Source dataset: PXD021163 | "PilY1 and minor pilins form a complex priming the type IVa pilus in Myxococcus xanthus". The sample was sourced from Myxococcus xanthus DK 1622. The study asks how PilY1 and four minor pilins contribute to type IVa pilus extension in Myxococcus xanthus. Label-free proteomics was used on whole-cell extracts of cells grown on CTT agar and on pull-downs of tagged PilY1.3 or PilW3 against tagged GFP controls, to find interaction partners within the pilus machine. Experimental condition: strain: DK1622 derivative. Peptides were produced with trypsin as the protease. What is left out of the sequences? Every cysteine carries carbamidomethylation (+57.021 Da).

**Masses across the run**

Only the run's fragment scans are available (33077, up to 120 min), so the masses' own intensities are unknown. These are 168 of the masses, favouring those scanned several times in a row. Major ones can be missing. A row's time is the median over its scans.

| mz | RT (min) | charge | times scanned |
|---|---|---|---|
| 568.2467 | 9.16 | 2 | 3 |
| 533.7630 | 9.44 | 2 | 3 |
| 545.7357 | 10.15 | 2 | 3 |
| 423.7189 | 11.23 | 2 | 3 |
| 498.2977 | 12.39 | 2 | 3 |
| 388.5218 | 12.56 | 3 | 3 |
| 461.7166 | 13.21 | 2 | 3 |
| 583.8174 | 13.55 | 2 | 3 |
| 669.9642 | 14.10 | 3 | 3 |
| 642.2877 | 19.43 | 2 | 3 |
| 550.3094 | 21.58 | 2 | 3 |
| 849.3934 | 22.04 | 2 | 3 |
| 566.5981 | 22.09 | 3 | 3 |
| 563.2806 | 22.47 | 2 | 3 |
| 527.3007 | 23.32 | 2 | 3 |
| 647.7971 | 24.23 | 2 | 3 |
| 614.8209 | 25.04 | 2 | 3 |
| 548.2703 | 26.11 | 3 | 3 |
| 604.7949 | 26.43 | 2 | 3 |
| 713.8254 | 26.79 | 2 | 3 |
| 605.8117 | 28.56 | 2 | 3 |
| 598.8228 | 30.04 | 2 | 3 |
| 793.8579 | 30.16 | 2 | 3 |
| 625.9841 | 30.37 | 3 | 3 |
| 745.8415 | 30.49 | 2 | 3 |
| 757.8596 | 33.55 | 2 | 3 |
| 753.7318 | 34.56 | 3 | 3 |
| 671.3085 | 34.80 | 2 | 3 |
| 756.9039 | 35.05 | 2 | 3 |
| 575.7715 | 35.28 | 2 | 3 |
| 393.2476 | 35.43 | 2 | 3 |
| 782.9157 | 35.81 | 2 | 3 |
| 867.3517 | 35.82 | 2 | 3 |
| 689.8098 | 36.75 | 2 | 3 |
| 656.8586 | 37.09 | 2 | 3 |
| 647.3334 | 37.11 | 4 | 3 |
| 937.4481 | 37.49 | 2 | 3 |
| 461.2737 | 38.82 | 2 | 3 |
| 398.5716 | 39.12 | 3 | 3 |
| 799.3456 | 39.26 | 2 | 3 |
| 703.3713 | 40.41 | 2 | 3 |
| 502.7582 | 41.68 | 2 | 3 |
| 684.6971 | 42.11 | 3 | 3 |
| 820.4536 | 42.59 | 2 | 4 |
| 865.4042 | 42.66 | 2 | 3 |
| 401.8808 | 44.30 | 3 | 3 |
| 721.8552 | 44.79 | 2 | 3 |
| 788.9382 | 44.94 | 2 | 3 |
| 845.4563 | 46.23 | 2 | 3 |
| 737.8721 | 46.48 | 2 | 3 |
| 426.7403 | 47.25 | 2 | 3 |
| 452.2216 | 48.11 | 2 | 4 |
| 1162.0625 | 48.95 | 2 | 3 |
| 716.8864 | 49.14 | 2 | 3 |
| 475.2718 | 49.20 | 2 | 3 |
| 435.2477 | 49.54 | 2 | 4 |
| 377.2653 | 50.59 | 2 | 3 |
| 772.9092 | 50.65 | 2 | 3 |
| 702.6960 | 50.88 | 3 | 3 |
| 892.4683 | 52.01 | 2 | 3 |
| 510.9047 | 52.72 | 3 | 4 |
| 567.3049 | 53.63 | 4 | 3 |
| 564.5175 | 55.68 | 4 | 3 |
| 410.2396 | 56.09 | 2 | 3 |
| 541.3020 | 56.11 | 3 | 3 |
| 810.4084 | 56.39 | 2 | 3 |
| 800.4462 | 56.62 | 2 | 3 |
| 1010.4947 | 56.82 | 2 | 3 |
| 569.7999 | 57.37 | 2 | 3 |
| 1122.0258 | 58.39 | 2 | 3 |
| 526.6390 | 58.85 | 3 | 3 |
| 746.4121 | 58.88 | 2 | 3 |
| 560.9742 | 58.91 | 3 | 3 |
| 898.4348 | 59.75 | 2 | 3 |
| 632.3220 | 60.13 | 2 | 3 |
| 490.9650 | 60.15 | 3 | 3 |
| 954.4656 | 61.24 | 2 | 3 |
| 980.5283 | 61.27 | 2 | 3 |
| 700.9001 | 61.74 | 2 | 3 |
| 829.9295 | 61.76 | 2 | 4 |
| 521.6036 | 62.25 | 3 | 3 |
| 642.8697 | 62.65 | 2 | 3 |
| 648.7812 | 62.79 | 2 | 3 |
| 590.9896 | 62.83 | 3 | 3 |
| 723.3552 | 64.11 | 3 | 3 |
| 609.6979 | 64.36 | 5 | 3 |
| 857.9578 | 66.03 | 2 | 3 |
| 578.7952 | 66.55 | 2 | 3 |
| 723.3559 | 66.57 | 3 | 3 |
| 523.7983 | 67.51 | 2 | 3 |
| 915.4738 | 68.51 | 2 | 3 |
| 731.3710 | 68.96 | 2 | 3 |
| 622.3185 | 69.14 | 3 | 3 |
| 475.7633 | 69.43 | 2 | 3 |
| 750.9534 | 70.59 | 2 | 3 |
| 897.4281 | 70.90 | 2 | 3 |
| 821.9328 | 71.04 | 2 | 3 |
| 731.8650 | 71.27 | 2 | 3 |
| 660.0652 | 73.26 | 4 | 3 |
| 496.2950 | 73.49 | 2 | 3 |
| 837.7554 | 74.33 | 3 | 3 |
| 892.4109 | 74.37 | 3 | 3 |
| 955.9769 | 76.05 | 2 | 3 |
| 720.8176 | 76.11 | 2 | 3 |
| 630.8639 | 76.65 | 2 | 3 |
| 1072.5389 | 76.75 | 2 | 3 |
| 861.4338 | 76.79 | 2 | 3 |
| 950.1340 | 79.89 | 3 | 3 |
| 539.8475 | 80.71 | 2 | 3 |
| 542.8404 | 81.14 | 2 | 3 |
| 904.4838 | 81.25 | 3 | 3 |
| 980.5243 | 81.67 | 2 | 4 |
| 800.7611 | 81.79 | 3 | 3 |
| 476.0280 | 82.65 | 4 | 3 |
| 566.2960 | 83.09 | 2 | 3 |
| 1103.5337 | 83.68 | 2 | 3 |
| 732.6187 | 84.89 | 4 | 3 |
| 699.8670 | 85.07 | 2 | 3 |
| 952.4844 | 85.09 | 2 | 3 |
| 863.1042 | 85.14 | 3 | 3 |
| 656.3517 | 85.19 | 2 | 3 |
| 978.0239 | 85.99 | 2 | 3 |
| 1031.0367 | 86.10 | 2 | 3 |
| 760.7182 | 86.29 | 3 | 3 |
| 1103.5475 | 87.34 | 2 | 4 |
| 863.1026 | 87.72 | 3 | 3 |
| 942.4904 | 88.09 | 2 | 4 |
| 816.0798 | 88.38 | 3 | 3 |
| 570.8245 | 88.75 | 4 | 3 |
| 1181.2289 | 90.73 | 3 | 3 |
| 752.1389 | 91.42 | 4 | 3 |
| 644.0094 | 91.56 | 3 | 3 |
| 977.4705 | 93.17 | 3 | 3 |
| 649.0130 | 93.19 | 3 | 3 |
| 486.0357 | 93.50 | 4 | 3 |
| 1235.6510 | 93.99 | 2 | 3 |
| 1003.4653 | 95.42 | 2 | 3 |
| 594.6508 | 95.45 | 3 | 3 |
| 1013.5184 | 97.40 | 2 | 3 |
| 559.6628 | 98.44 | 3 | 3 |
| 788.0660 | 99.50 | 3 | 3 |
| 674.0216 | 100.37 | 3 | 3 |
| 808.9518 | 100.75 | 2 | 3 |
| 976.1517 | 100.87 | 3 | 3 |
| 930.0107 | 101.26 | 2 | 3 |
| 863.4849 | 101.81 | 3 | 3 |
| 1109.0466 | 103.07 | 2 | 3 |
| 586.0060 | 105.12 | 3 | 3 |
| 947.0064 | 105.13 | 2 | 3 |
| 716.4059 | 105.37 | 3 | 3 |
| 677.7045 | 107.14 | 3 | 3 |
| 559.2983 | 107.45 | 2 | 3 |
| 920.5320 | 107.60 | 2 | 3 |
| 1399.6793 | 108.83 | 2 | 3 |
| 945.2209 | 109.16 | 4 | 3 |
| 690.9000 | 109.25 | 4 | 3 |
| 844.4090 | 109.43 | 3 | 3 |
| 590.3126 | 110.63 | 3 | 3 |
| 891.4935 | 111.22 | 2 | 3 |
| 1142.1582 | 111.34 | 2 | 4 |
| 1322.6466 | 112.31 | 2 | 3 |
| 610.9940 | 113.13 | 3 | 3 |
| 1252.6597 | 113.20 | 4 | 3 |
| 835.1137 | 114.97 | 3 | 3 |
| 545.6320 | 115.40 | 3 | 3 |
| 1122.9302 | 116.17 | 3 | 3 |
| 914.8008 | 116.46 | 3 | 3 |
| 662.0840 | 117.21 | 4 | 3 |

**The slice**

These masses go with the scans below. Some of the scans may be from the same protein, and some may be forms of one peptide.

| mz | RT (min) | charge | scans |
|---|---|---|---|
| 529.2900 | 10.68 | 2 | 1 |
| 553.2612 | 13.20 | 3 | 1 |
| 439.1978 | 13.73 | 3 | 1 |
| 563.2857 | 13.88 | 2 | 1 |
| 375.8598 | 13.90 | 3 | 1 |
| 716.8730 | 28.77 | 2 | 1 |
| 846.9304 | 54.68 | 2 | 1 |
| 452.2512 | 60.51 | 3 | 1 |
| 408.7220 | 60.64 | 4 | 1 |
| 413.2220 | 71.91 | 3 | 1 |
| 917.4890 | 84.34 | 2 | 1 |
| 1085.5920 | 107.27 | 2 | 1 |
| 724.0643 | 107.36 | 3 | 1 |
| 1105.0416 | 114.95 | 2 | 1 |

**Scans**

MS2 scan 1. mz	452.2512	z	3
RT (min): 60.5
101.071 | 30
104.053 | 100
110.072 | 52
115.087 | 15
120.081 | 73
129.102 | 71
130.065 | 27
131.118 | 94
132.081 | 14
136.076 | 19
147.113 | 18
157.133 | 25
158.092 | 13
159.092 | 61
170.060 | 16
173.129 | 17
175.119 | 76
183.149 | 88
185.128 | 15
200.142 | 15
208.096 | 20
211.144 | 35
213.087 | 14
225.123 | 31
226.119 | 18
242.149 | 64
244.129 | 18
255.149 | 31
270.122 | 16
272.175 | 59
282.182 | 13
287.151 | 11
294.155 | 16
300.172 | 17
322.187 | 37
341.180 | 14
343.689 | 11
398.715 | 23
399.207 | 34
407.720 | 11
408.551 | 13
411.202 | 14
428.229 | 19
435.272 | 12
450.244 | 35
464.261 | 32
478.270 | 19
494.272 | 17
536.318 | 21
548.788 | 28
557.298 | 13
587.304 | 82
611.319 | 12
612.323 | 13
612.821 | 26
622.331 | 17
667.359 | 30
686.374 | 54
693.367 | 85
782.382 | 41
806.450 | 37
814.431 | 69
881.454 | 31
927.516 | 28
Annotated peaks: 101.071 Imm-Q | 110.072 Imm-H | 120.081 Imm-F | 158.092 y1-NH3 | 159.092 Imm-W | 175.119 y1 | 225.123 b2-NH3 | 242.149 b2 | 272.175 int WL-CO | 294.155 y4 2+ | 300.172 int WL | 322.187 y2 | 343.689 y5 2+ | 399.207 y6-NH3 2+ | 407.720 y6 2+ | 411.202 b3-NH3 | 428.229 b3 | 450.244 y3 | 464.261 y7 2+ | 548.788 y8-NH3 2+ | 557.298 y8 2+ | 587.304 y4 | 612.821 y9-NH3 2+ | 686.374 y5 | 814.431 y6 | 927.516 y7
ID: LQWLQVHQFR, 0.99
Source protein: Uncharacterized protein (MXAN_7233, Q1CW77)
Likely interfering peptide: MPDKVDMTIFR [z=3] - 435.272 y3 | 536.318 y4 | 667.359 y5 | 782.382 y6 | 881.454 y7

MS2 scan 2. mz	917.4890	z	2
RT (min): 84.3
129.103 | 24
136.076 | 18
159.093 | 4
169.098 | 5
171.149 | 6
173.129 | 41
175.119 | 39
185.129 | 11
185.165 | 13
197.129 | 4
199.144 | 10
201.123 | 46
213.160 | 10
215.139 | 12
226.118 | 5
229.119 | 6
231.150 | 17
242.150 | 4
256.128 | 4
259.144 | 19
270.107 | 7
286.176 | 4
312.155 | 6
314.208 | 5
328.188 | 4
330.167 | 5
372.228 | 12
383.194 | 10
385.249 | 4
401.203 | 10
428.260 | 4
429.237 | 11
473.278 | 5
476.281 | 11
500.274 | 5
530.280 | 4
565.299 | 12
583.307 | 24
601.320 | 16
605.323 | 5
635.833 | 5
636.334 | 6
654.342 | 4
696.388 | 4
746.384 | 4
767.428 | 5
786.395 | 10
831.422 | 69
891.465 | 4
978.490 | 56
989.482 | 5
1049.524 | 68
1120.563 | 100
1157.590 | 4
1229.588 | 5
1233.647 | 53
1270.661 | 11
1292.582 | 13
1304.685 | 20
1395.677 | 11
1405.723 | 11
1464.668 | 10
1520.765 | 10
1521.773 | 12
Annotated peaks: 173.129 a2 | 175.119 y1 | 185.129 int AI | 185.165 int VL-CO | 197.129 int TL-H2O | 201.123 b2 | 213.160 int VL | 215.139 int TL | 229.119 int LD | 286.176 int TAI | 312.155 int LDT-H2O | 314.208 b3 | 328.188 int VLD | 330.167 int LDT | 372.228 y3-NH3 | 401.203 int LDTA | 429.237 b4 | 476.281 y4 | 530.280 b5 | 583.307 b6-H2O | 601.320 b6 | 605.323 y5 | 696.388 b7-H2O | 767.428 b8-H2O | 831.422 y7 | 978.490 y8 | 1049.524 y9 | 1120.563 y10 | 1233.647 y11 | 1304.685 y12 | 1405.723 y13 | 1520.765 y14 | 1521.773 y14 13C
ID: TVLDTAIAAFPEESTLR, 0.90
Source protein: Tetratricopeptide repeat protein (MXAN_1324, Q1DCP2)

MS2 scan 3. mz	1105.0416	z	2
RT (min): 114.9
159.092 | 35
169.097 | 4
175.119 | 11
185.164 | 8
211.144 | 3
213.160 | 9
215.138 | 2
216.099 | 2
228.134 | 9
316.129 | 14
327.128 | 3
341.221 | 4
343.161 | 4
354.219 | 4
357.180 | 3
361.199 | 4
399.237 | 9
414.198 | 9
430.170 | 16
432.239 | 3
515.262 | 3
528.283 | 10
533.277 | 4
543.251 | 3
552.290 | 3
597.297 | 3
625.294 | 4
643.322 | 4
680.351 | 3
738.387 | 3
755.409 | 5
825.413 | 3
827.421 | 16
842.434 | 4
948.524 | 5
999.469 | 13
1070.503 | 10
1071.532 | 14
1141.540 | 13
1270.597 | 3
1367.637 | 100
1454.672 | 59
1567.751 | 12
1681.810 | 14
Annotated peaks: 159.092 Imm-W | 175.119 y1 | 185.164 a2 | 213.160 b2 | 228.134 int NL | 316.129 int WE | 357.180 int ENL | 361.199 y2 | 399.237 b3 | 430.170 int WEN | 432.239 y3 | 528.283 b4 | 533.277 y4 | 625.294 b5-NH3 | 680.351 y5 | 738.387 b6-NH3 | 755.409 b6 | 825.413 b7-NH3 | 827.421 y6 | 842.434 b7 | 999.469 y8 | 1070.503 y9 | 1141.540 y10 | 1270.597 y11 | 1367.637 y12 | 1454.672 y13 | 1567.751 y14 | 1681.810 y15
ID: LVWENLSPEAAGDFFTAWR, 0.99
Source protein: Uncharacterized protein (MXAN_7233, Q1CW77)

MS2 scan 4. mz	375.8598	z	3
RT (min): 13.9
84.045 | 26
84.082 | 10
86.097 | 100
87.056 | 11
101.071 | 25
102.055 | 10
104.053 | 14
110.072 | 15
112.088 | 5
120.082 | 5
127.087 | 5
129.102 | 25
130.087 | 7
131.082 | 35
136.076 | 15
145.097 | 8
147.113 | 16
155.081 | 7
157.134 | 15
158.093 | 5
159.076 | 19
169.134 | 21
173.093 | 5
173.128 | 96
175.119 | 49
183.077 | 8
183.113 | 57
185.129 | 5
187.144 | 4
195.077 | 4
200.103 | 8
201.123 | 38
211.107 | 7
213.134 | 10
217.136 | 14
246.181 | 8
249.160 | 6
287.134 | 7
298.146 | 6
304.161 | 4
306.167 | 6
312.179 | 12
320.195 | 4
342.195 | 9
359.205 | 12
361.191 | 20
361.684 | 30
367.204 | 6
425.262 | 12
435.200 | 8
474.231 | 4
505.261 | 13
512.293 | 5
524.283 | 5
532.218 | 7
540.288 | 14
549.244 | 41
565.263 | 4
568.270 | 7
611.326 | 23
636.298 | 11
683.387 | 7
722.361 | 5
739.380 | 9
Annotated peaks: 84.045 Imm-E-H2O | 86.097 Imm-L/I | 101.071 Imm-Q | 102.055 a1 | 110.072 Imm-H | 112.088 Imm-R-NH3 | 158.093 y1-NH3 | 175.119 y1 | 201.123 a2 | 211.107 b2-H2O | 213.134 y3 2+ | 287.134 int SAQ | 306.167 y5 2+ | 312.179 y2 | 361.191 y6-H2O 2+ | 361.684 y6-NH3 2+ | 425.262 y3 | 540.288 y4 | 568.270 b6-H2O | 611.326 y5 | 722.361 y6-NH3 | 739.380 y6
ID: EVSAQADLHR, 0.99
Source protein: Uncharacterized protein (MXAN_7233, Q1CW77)

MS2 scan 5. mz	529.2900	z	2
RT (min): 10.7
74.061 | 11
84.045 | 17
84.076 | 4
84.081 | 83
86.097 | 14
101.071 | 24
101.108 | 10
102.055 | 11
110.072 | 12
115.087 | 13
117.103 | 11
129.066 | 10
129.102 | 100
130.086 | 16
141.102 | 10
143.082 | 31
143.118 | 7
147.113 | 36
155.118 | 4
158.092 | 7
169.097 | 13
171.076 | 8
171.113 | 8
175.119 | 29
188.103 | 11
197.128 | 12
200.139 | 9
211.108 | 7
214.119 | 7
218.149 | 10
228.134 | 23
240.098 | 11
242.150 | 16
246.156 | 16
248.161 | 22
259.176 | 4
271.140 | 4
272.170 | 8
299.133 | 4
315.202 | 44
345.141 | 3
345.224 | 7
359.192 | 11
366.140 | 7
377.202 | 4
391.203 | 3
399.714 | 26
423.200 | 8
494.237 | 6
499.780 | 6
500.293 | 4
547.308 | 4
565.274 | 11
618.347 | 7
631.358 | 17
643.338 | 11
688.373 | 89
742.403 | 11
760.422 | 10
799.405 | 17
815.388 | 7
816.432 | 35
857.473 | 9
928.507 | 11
Annotated peaks: 74.061 Imm-T | 84.045 Imm-Q-NH3 | 101.071 Imm-Q | 115.087 a2 | 143.082 b2 | 158.092 y1-NH3 | 175.119 y1 | 242.150 b3 | 246.156 y2 | 345.224 y3 | 399.714 y9-H2O 2+ | 631.358 y7 | 688.373 y8 | 799.405 y9-NH3 | 816.432 y9
ID: AAVQGGGTAVAR, 0.99
Source protein: Uncharacterized protein (MXAN_1177, Q1DD36)

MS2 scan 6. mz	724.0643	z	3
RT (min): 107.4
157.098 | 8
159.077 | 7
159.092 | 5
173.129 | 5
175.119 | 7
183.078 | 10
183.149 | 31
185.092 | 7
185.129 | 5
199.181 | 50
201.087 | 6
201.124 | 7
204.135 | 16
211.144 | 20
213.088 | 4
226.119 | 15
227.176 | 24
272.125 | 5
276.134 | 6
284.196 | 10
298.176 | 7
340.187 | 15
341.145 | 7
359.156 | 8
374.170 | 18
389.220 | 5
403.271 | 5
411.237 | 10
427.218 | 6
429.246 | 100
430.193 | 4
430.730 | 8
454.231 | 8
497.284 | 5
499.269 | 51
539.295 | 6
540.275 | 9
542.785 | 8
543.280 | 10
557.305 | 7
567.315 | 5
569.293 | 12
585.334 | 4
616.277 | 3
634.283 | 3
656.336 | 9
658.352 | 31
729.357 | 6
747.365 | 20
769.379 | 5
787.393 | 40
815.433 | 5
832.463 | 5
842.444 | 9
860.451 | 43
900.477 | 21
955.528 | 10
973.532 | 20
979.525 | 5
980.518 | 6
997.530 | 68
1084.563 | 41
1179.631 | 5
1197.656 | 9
Annotated peaks: 157.098 int SP-CO | 159.077 int AS | 173.129 int LS-CO | 183.078 int AE-H2O | 183.149 int PL-CO | 185.092 int SP | 185.129 int AL | 199.181 a2 | 201.087 int AE | 201.124 int LS | 204.135 y2 | 211.144 int PL | 226.119 int QP | 227.176 b2 | 272.125 int AEA | 276.134 int GFA | 284.196 b3 | 298.176 int LSP | 340.187 int PLE | 341.145 int ETQ-H2O | 359.156 int ETQ | 389.220 int LGFA | 411.237 y4-H2O | 427.218 int SPLE | 429.246 y4 | 499.269 y9 2+ | 540.275 y5-NH3 | 542.785 y10 2+ | 557.305 y5 | 569.293 int PLETQ | 658.352 y6 | 769.379 y7-H2O | 787.393 y7 | 842.444 b9-H2O | 860.451 b9 | 900.477 y8 | 955.528 b10-H2O | 973.532 b10 | 979.525 y9-H2O | 997.530 y9 | 1084.563 y10 | 1179.631 y11-H2O | 1197.656 y11
ID: LLGFASAEALLSPLETQPQGK, 0.99
Source protein: Uncharacterized protein (MXAN_7233, Q1CW77)

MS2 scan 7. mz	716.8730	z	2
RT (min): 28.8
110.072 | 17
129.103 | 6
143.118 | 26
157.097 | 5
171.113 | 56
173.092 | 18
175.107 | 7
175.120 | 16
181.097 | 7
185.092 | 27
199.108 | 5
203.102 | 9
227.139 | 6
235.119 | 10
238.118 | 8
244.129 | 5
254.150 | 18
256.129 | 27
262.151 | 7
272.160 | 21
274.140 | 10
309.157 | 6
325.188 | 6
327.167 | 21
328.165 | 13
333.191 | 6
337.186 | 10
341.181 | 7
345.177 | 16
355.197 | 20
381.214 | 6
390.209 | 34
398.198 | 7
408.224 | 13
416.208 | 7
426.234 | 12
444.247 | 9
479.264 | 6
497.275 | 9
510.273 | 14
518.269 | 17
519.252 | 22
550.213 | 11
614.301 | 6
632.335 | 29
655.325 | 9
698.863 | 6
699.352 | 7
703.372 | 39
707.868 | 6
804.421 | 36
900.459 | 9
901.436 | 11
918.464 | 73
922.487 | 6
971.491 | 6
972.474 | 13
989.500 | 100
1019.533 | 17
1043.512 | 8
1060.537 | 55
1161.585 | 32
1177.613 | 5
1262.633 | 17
Annotated peaks: 143.118 a2 | 171.113 b2 | 173.092 int AT | 175.107 int TT-CO | 175.120 y1 | 185.092 int TT-H2O | 203.102 int TT | 244.129 int TAA | 254.150 b3-H2O | 256.129 int ATT-H2O | 262.151 y2 | 272.160 b3 | 274.140 int ATT | 333.191 y3 | 345.177 int ATTA | 355.197 b4-H2O | 390.209 y4 | 426.234 b5-H2O | 444.247 b5 | 497.275 b6-H2O | 519.252 y5 | 632.335 y6 | 703.372 y7 | 707.868 parent-H2O 2+ | 804.421 y8 | 900.459 y9-H2O | 901.436 y9-NH3 | 918.464 y9 | 971.491 y10-H2O | 972.474 y10-NH3 | 989.500 y10 | 1043.512 y11-NH3 | 1060.537 y11 | 1161.585 y12 | 1262.633 y13
ID: VATTAANTALEGASR, 0.99
Source protein: Uncharacterized protein (MXAN_1177, Q1DD36)

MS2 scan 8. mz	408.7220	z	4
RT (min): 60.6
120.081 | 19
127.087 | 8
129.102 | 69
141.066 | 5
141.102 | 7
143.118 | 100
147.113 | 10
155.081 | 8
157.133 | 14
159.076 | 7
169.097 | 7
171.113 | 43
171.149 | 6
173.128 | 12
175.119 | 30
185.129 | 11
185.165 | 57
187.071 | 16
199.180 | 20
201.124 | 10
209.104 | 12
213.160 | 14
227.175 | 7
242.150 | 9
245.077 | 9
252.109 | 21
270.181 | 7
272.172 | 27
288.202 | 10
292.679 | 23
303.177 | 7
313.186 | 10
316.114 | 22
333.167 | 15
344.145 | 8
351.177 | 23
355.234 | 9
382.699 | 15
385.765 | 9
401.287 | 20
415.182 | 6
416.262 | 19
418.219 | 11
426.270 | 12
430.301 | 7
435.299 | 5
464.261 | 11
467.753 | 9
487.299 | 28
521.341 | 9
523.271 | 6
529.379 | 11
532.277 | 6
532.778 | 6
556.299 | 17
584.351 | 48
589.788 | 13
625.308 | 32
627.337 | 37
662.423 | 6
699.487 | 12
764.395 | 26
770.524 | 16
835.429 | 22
Annotated peaks: 120.081 Imm-F | 143.118 a2 | 171.113 b2 | 175.119 y1 | 270.181 b3 | 272.172 y2 | 316.114 int ADE | 344.145 int DEV | 382.699 y6 2+ | 415.182 int ADEV | 418.219 y7 2+ | 467.753 y8 2+ | 523.271 y9-H2O 2+ | 532.277 y9 2+ | 532.778 y9 2+ 13C | 556.299 y4 | 589.788 y10 2+ | 625.308 y11 2+ | 627.337 y5 | 764.395 y6 | 835.429 y7
ID: AVVIADEVAHAFHPR, 0.99
Source protein: Uncharacterized protein (MXAN_7233, Q1CW77)

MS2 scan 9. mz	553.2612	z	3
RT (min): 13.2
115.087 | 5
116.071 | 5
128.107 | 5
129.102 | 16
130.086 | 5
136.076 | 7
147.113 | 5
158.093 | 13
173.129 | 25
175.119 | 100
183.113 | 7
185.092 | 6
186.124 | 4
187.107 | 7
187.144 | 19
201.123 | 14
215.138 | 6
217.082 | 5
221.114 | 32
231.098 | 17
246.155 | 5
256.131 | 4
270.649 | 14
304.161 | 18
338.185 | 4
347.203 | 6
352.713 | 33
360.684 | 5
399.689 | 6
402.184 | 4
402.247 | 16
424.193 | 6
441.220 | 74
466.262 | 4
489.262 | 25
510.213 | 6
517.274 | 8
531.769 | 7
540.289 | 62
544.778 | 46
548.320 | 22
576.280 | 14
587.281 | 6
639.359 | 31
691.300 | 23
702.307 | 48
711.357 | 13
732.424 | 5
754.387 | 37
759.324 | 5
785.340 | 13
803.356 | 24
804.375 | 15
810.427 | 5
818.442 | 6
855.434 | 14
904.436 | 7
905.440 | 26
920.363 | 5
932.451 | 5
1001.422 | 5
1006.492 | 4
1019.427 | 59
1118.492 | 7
Annotated peaks: 158.093 y1-NH3 | 175.119 y1 | 187.107 b2 | 217.082 int DT | 221.114 y3 2+ | 270.649 y4 2+ | 304.161 y2 | 402.184 b7 2+ | 424.193 y3-NH3 | 441.220 y3 | 510.213 b9 2+ | 540.289 y4 | 587.281 b5 | 639.359 y5 | 702.307 b6 | 754.387 y6 | 785.340 b7-H2O | 803.356 b7 | 855.434 y7 | 1001.422 b9-H2O | 1019.427 b9 | 1118.492 b10
ID: VSREDDTTDVVHER, 0.90
Source protein: Uncharacterized protein (MXAN_7233, Q1CW77)

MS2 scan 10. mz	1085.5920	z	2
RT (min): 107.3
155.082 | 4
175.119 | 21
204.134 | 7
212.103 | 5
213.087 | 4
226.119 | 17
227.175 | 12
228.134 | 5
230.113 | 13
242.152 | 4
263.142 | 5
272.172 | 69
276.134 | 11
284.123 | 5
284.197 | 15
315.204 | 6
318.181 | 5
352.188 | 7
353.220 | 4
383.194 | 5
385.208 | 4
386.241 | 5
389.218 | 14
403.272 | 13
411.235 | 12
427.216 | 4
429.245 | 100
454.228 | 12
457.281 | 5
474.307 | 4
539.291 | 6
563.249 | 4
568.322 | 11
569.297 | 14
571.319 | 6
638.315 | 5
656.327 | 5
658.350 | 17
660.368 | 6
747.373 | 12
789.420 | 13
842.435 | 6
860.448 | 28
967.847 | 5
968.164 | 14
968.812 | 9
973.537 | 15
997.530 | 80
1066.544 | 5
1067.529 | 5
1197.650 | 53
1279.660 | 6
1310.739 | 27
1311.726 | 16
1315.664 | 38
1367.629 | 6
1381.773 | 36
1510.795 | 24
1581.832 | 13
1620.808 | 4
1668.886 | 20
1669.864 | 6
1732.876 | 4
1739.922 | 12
Same neutral mass as scan 6, in a different charge state and at about the same time. The peaks in common include scan 6's b3, b9, b10, y2, y4, y6, y9 and y11.
Annotated peaks: 204.134 y2 | 212.103 int TQ-H2O | 226.119 int QP | 227.175 b2 | 230.113 int TQ | 276.134 int GFA | 284.197 b3 | 318.181 int LGF | 385.208 int AEAL | 389.218 int LGFA | 411.235 y4-H2O | 427.216 int SPLE | 429.245 y4 | 569.297 int PLETQ | 571.319 b6-H2O | 658.350 y6 | 660.368 b7 | 789.420 b8 | 842.435 b9-H2O | 860.448 b9 | 973.537 b10 | 997.530 y9 | 1066.544 y10-H2O | 1067.529 y10-NH3 | 1197.650 y11 | 1310.739 y12 | 1381.773 y13 | 1510.795 y14 | 1581.832 y15 | 1668.886 y16 | 1739.922 y17
ID: LLGFASAEALLSPLETQPQGK, 0.99
Source protein: Uncharacterized protein (MXAN_7233, Q1CW77)

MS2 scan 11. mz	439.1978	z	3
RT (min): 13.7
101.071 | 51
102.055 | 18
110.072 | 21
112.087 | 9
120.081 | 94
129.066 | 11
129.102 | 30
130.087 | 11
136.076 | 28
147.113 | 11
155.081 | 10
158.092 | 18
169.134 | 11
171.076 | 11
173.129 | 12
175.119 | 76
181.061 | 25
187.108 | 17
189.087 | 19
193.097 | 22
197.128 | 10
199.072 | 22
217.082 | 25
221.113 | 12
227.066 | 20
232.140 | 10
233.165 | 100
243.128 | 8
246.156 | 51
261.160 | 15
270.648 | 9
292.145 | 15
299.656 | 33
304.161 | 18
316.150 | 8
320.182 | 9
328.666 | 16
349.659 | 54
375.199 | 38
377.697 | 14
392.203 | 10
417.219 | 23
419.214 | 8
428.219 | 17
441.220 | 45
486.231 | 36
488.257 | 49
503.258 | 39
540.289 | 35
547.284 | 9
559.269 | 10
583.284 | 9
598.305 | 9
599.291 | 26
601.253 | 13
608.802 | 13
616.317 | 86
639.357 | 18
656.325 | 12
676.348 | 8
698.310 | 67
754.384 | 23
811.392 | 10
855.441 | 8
Relative to scan 9, this peptide measures about 342.19 Da lighter. Shared peaks include scan 9's y1, y2, y3, y3 2+, y4, y4 2+, y5 and y6.
Annotated peaks: 102.055 a1 | 110.072 Imm-H | 112.087 Imm-R-NH3 | 158.092 y1-NH3 | 175.119 y1 | 217.082 a2 | 221.113 y3 2+ | 227.066 b2-H2O | 270.648 y4 2+ | 304.161 y2 | 316.150 int TDV | 320.182 y5 2+ | 377.697 y6 2+ | 419.214 y7-H2O 2+ | 428.219 y7 2+ | 441.220 y3 | 540.289 y4 | 639.357 y5 | 754.384 y6
ID: EDDTTDVVHER, 0.99
Source protein: Uncharacterized protein (MXAN_7233, Q1CW77)

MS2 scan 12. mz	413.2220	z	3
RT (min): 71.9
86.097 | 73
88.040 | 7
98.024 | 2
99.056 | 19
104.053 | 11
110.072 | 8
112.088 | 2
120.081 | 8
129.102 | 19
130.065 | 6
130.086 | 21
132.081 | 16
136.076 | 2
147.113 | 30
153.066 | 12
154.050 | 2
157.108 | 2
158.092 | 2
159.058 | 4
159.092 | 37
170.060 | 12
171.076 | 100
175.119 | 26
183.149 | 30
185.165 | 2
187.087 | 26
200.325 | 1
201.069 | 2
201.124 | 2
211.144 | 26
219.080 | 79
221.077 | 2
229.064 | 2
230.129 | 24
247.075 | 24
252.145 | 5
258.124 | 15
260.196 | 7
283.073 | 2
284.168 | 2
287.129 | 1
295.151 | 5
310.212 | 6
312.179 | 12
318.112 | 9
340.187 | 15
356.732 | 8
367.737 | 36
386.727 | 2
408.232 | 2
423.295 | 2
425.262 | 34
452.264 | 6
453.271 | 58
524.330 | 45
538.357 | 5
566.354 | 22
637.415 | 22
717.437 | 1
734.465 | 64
Annotated peaks: 86.097 Imm-L/I | 88.040 a1 | 104.053 Imm-M | 110.072 Imm-H | 112.088 Imm-R-NH3 | 157.108 y1-H2O | 158.092 y1-NH3 | 159.092 Imm-W | 175.119 y1 | 183.149 int PL-CO | 211.144 int PL | 219.080 a2 | 229.064 b2-H2O | 230.129 int AW-CO | 247.075 b2 | 258.124 int AW | 295.151 y2-NH3 | 310.212 int PLV | 312.179 y2 | 318.112 b3 | 367.737 y6 2+ | 408.232 y3-NH3 | 423.295 int PLVI | 425.262 y3 | 452.264 y7-NH3 2+ | 524.330 y4 | 637.415 y5 | 717.437 y6-NH3 | 734.465 y6
ID: DMAWPLVIHR, 0.99
Source protein: Uncharacterized protein (MXAN_7233, Q1CW77)

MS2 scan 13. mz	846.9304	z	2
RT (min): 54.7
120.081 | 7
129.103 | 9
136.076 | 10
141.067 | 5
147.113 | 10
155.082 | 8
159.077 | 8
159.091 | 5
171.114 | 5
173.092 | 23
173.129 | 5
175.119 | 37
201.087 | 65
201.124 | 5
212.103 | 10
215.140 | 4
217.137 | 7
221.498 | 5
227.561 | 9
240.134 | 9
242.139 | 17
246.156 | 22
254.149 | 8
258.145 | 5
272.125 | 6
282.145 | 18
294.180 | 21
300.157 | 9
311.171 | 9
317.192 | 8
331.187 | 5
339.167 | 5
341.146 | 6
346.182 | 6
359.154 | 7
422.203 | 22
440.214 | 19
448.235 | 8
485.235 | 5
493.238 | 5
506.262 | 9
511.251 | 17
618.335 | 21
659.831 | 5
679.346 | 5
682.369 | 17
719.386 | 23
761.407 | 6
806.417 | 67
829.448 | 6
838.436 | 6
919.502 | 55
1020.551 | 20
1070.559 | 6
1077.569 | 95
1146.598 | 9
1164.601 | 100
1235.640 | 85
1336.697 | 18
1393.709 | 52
Annotated peaks: 141.067 int GT-H2O | 159.077 int GT | 171.114 int AV | 173.092 a2 | 173.129 int LS-CO | 175.119 y1 | 201.087 b2 | 201.124 int LS | 215.140 int TL | 240.134 int VGT-H2O | 246.156 y2 | 258.145 int VGT | 282.145 b3-H2O | 300.157 b3 | 317.192 y3 | 339.167 b4-H2O | 440.214 b5-H2O | 448.235 y4 | 511.251 b6-H2O | 618.335 y6 | 719.386 y7 | 806.417 y8 | 919.502 y9 | 1020.551 y10 | 1077.569 y11 | 1146.598 y12-H2O | 1164.601 y12 | 1235.640 y13 | 1336.697 y14 | 1393.709 y15
ID: EAVGTASGTLSTGLMAAR, 0.99
Source protein: Uncharacterized protein (MXAN_1177, Q1DD36)

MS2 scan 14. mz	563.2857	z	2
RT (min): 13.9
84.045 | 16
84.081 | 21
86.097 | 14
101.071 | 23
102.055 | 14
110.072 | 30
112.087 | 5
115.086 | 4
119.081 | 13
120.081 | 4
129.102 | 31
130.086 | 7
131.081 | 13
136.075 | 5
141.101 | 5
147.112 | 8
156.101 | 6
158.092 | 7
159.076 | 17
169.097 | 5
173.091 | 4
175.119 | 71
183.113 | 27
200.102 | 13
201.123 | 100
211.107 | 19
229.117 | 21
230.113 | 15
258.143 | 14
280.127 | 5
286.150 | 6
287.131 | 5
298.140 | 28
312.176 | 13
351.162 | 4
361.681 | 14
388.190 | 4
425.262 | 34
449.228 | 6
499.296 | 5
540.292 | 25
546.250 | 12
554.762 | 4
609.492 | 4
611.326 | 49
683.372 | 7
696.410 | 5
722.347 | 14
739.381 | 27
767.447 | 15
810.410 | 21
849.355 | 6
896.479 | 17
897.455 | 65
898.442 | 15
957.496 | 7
The same neutral mass as scan 4, at another charge and at about the same time. The peaks in common include scan 4's y1, y2, y3, y4, y5 and y6.
Annotated peaks: 84.045 Imm-E-H2O | 86.097 Imm-L/I | 101.071 Imm-Q | 102.055 a1 | 110.072 Imm-H | 112.087 Imm-R-NH3 | 131.081 int SA-CO | 158.092 y1-NH3 | 159.076 int SA | 175.119 y1 | 200.102 int AQ | 201.123 a2 | 211.107 b2-H2O | 229.117 b2 | 258.143 int VSA | 298.140 b3-H2O | 312.176 y2 | 361.681 y6-NH3 2+ | 425.262 y3 | 449.228 y8 2+ | 540.292 y4 | 554.762 parent-NH3 2+ | 611.326 y5 | 722.347 y6-NH3 | 739.381 y6 | 810.410 y7 | 897.455 y8
ID: EVSAQADLHR, 0.99
Source protein: Uncharacterized protein (MXAN_7233, Q1CW77)

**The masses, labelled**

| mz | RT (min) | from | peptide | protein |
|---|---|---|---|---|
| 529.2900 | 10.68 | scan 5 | AAVQGGGTAVAR | Uncharacterized protein (Q1DD36) |
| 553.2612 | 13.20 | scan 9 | VSREDDTTDVVHER | Uncharacterized protein (Q1CW77) |
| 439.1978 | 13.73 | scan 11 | EDDTTDVVHER | Uncharacterized protein (Q1CW77) |
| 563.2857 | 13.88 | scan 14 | EVSAQADLHR | Uncharacterized protein (Q1CW77) |
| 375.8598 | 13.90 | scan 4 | EVSAQADLHR | Uncharacterized protein (Q1CW77) |
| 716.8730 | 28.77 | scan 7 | VATTAANTALEGASR | Uncharacterized protein (Q1DD36) |
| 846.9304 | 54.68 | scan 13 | EAVGTASGTLSTGLMAAR | Uncharacterized protein (Q1DD36) |
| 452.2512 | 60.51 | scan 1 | LQWLQVHQFR | Uncharacterized protein (Q1CW77) |
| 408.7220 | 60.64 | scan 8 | AVVIADEVAHAFHPR | Uncharacterized protein (Q1CW77) |
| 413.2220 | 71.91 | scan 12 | DMAWPLVIHR | Uncharacterized protein (Q1CW77) |
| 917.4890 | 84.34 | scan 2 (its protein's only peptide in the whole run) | TVLDTAIAAFPEESTLR | Tetratricopeptide repeat protein (Q1DCP2) (rests on one peptide) |
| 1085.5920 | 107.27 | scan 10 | LLGFASAEALLSPLETQPQGK | Uncharacterized protein (Q1CW77) |
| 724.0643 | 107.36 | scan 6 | LLGFASAEALLSPLETQPQGK | Uncharacterized protein (Q1CW77) |
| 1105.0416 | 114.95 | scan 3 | LVWENLSPEAAGDFFTAWR | Uncharacterized protein (Q1CW77) |

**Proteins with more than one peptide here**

- Scans 1, 3, 4, 6, 8, 9, 10, 11, 12 and 14: 8 peptides of Uncharacterized protein (MXAN_7233, Q1CW77). These scans cover residues 78-87, 175-184, 191-204, 244-253, 323-343, 388-402 and 453-471 of its 487 residues.
- Scans 5, 7 and 13: 3 peptides of Uncharacterized protein (MXAN_1177, Q1DD36). These scans cover residues 140-157, 195-209 and 237-248 of its 321 residues.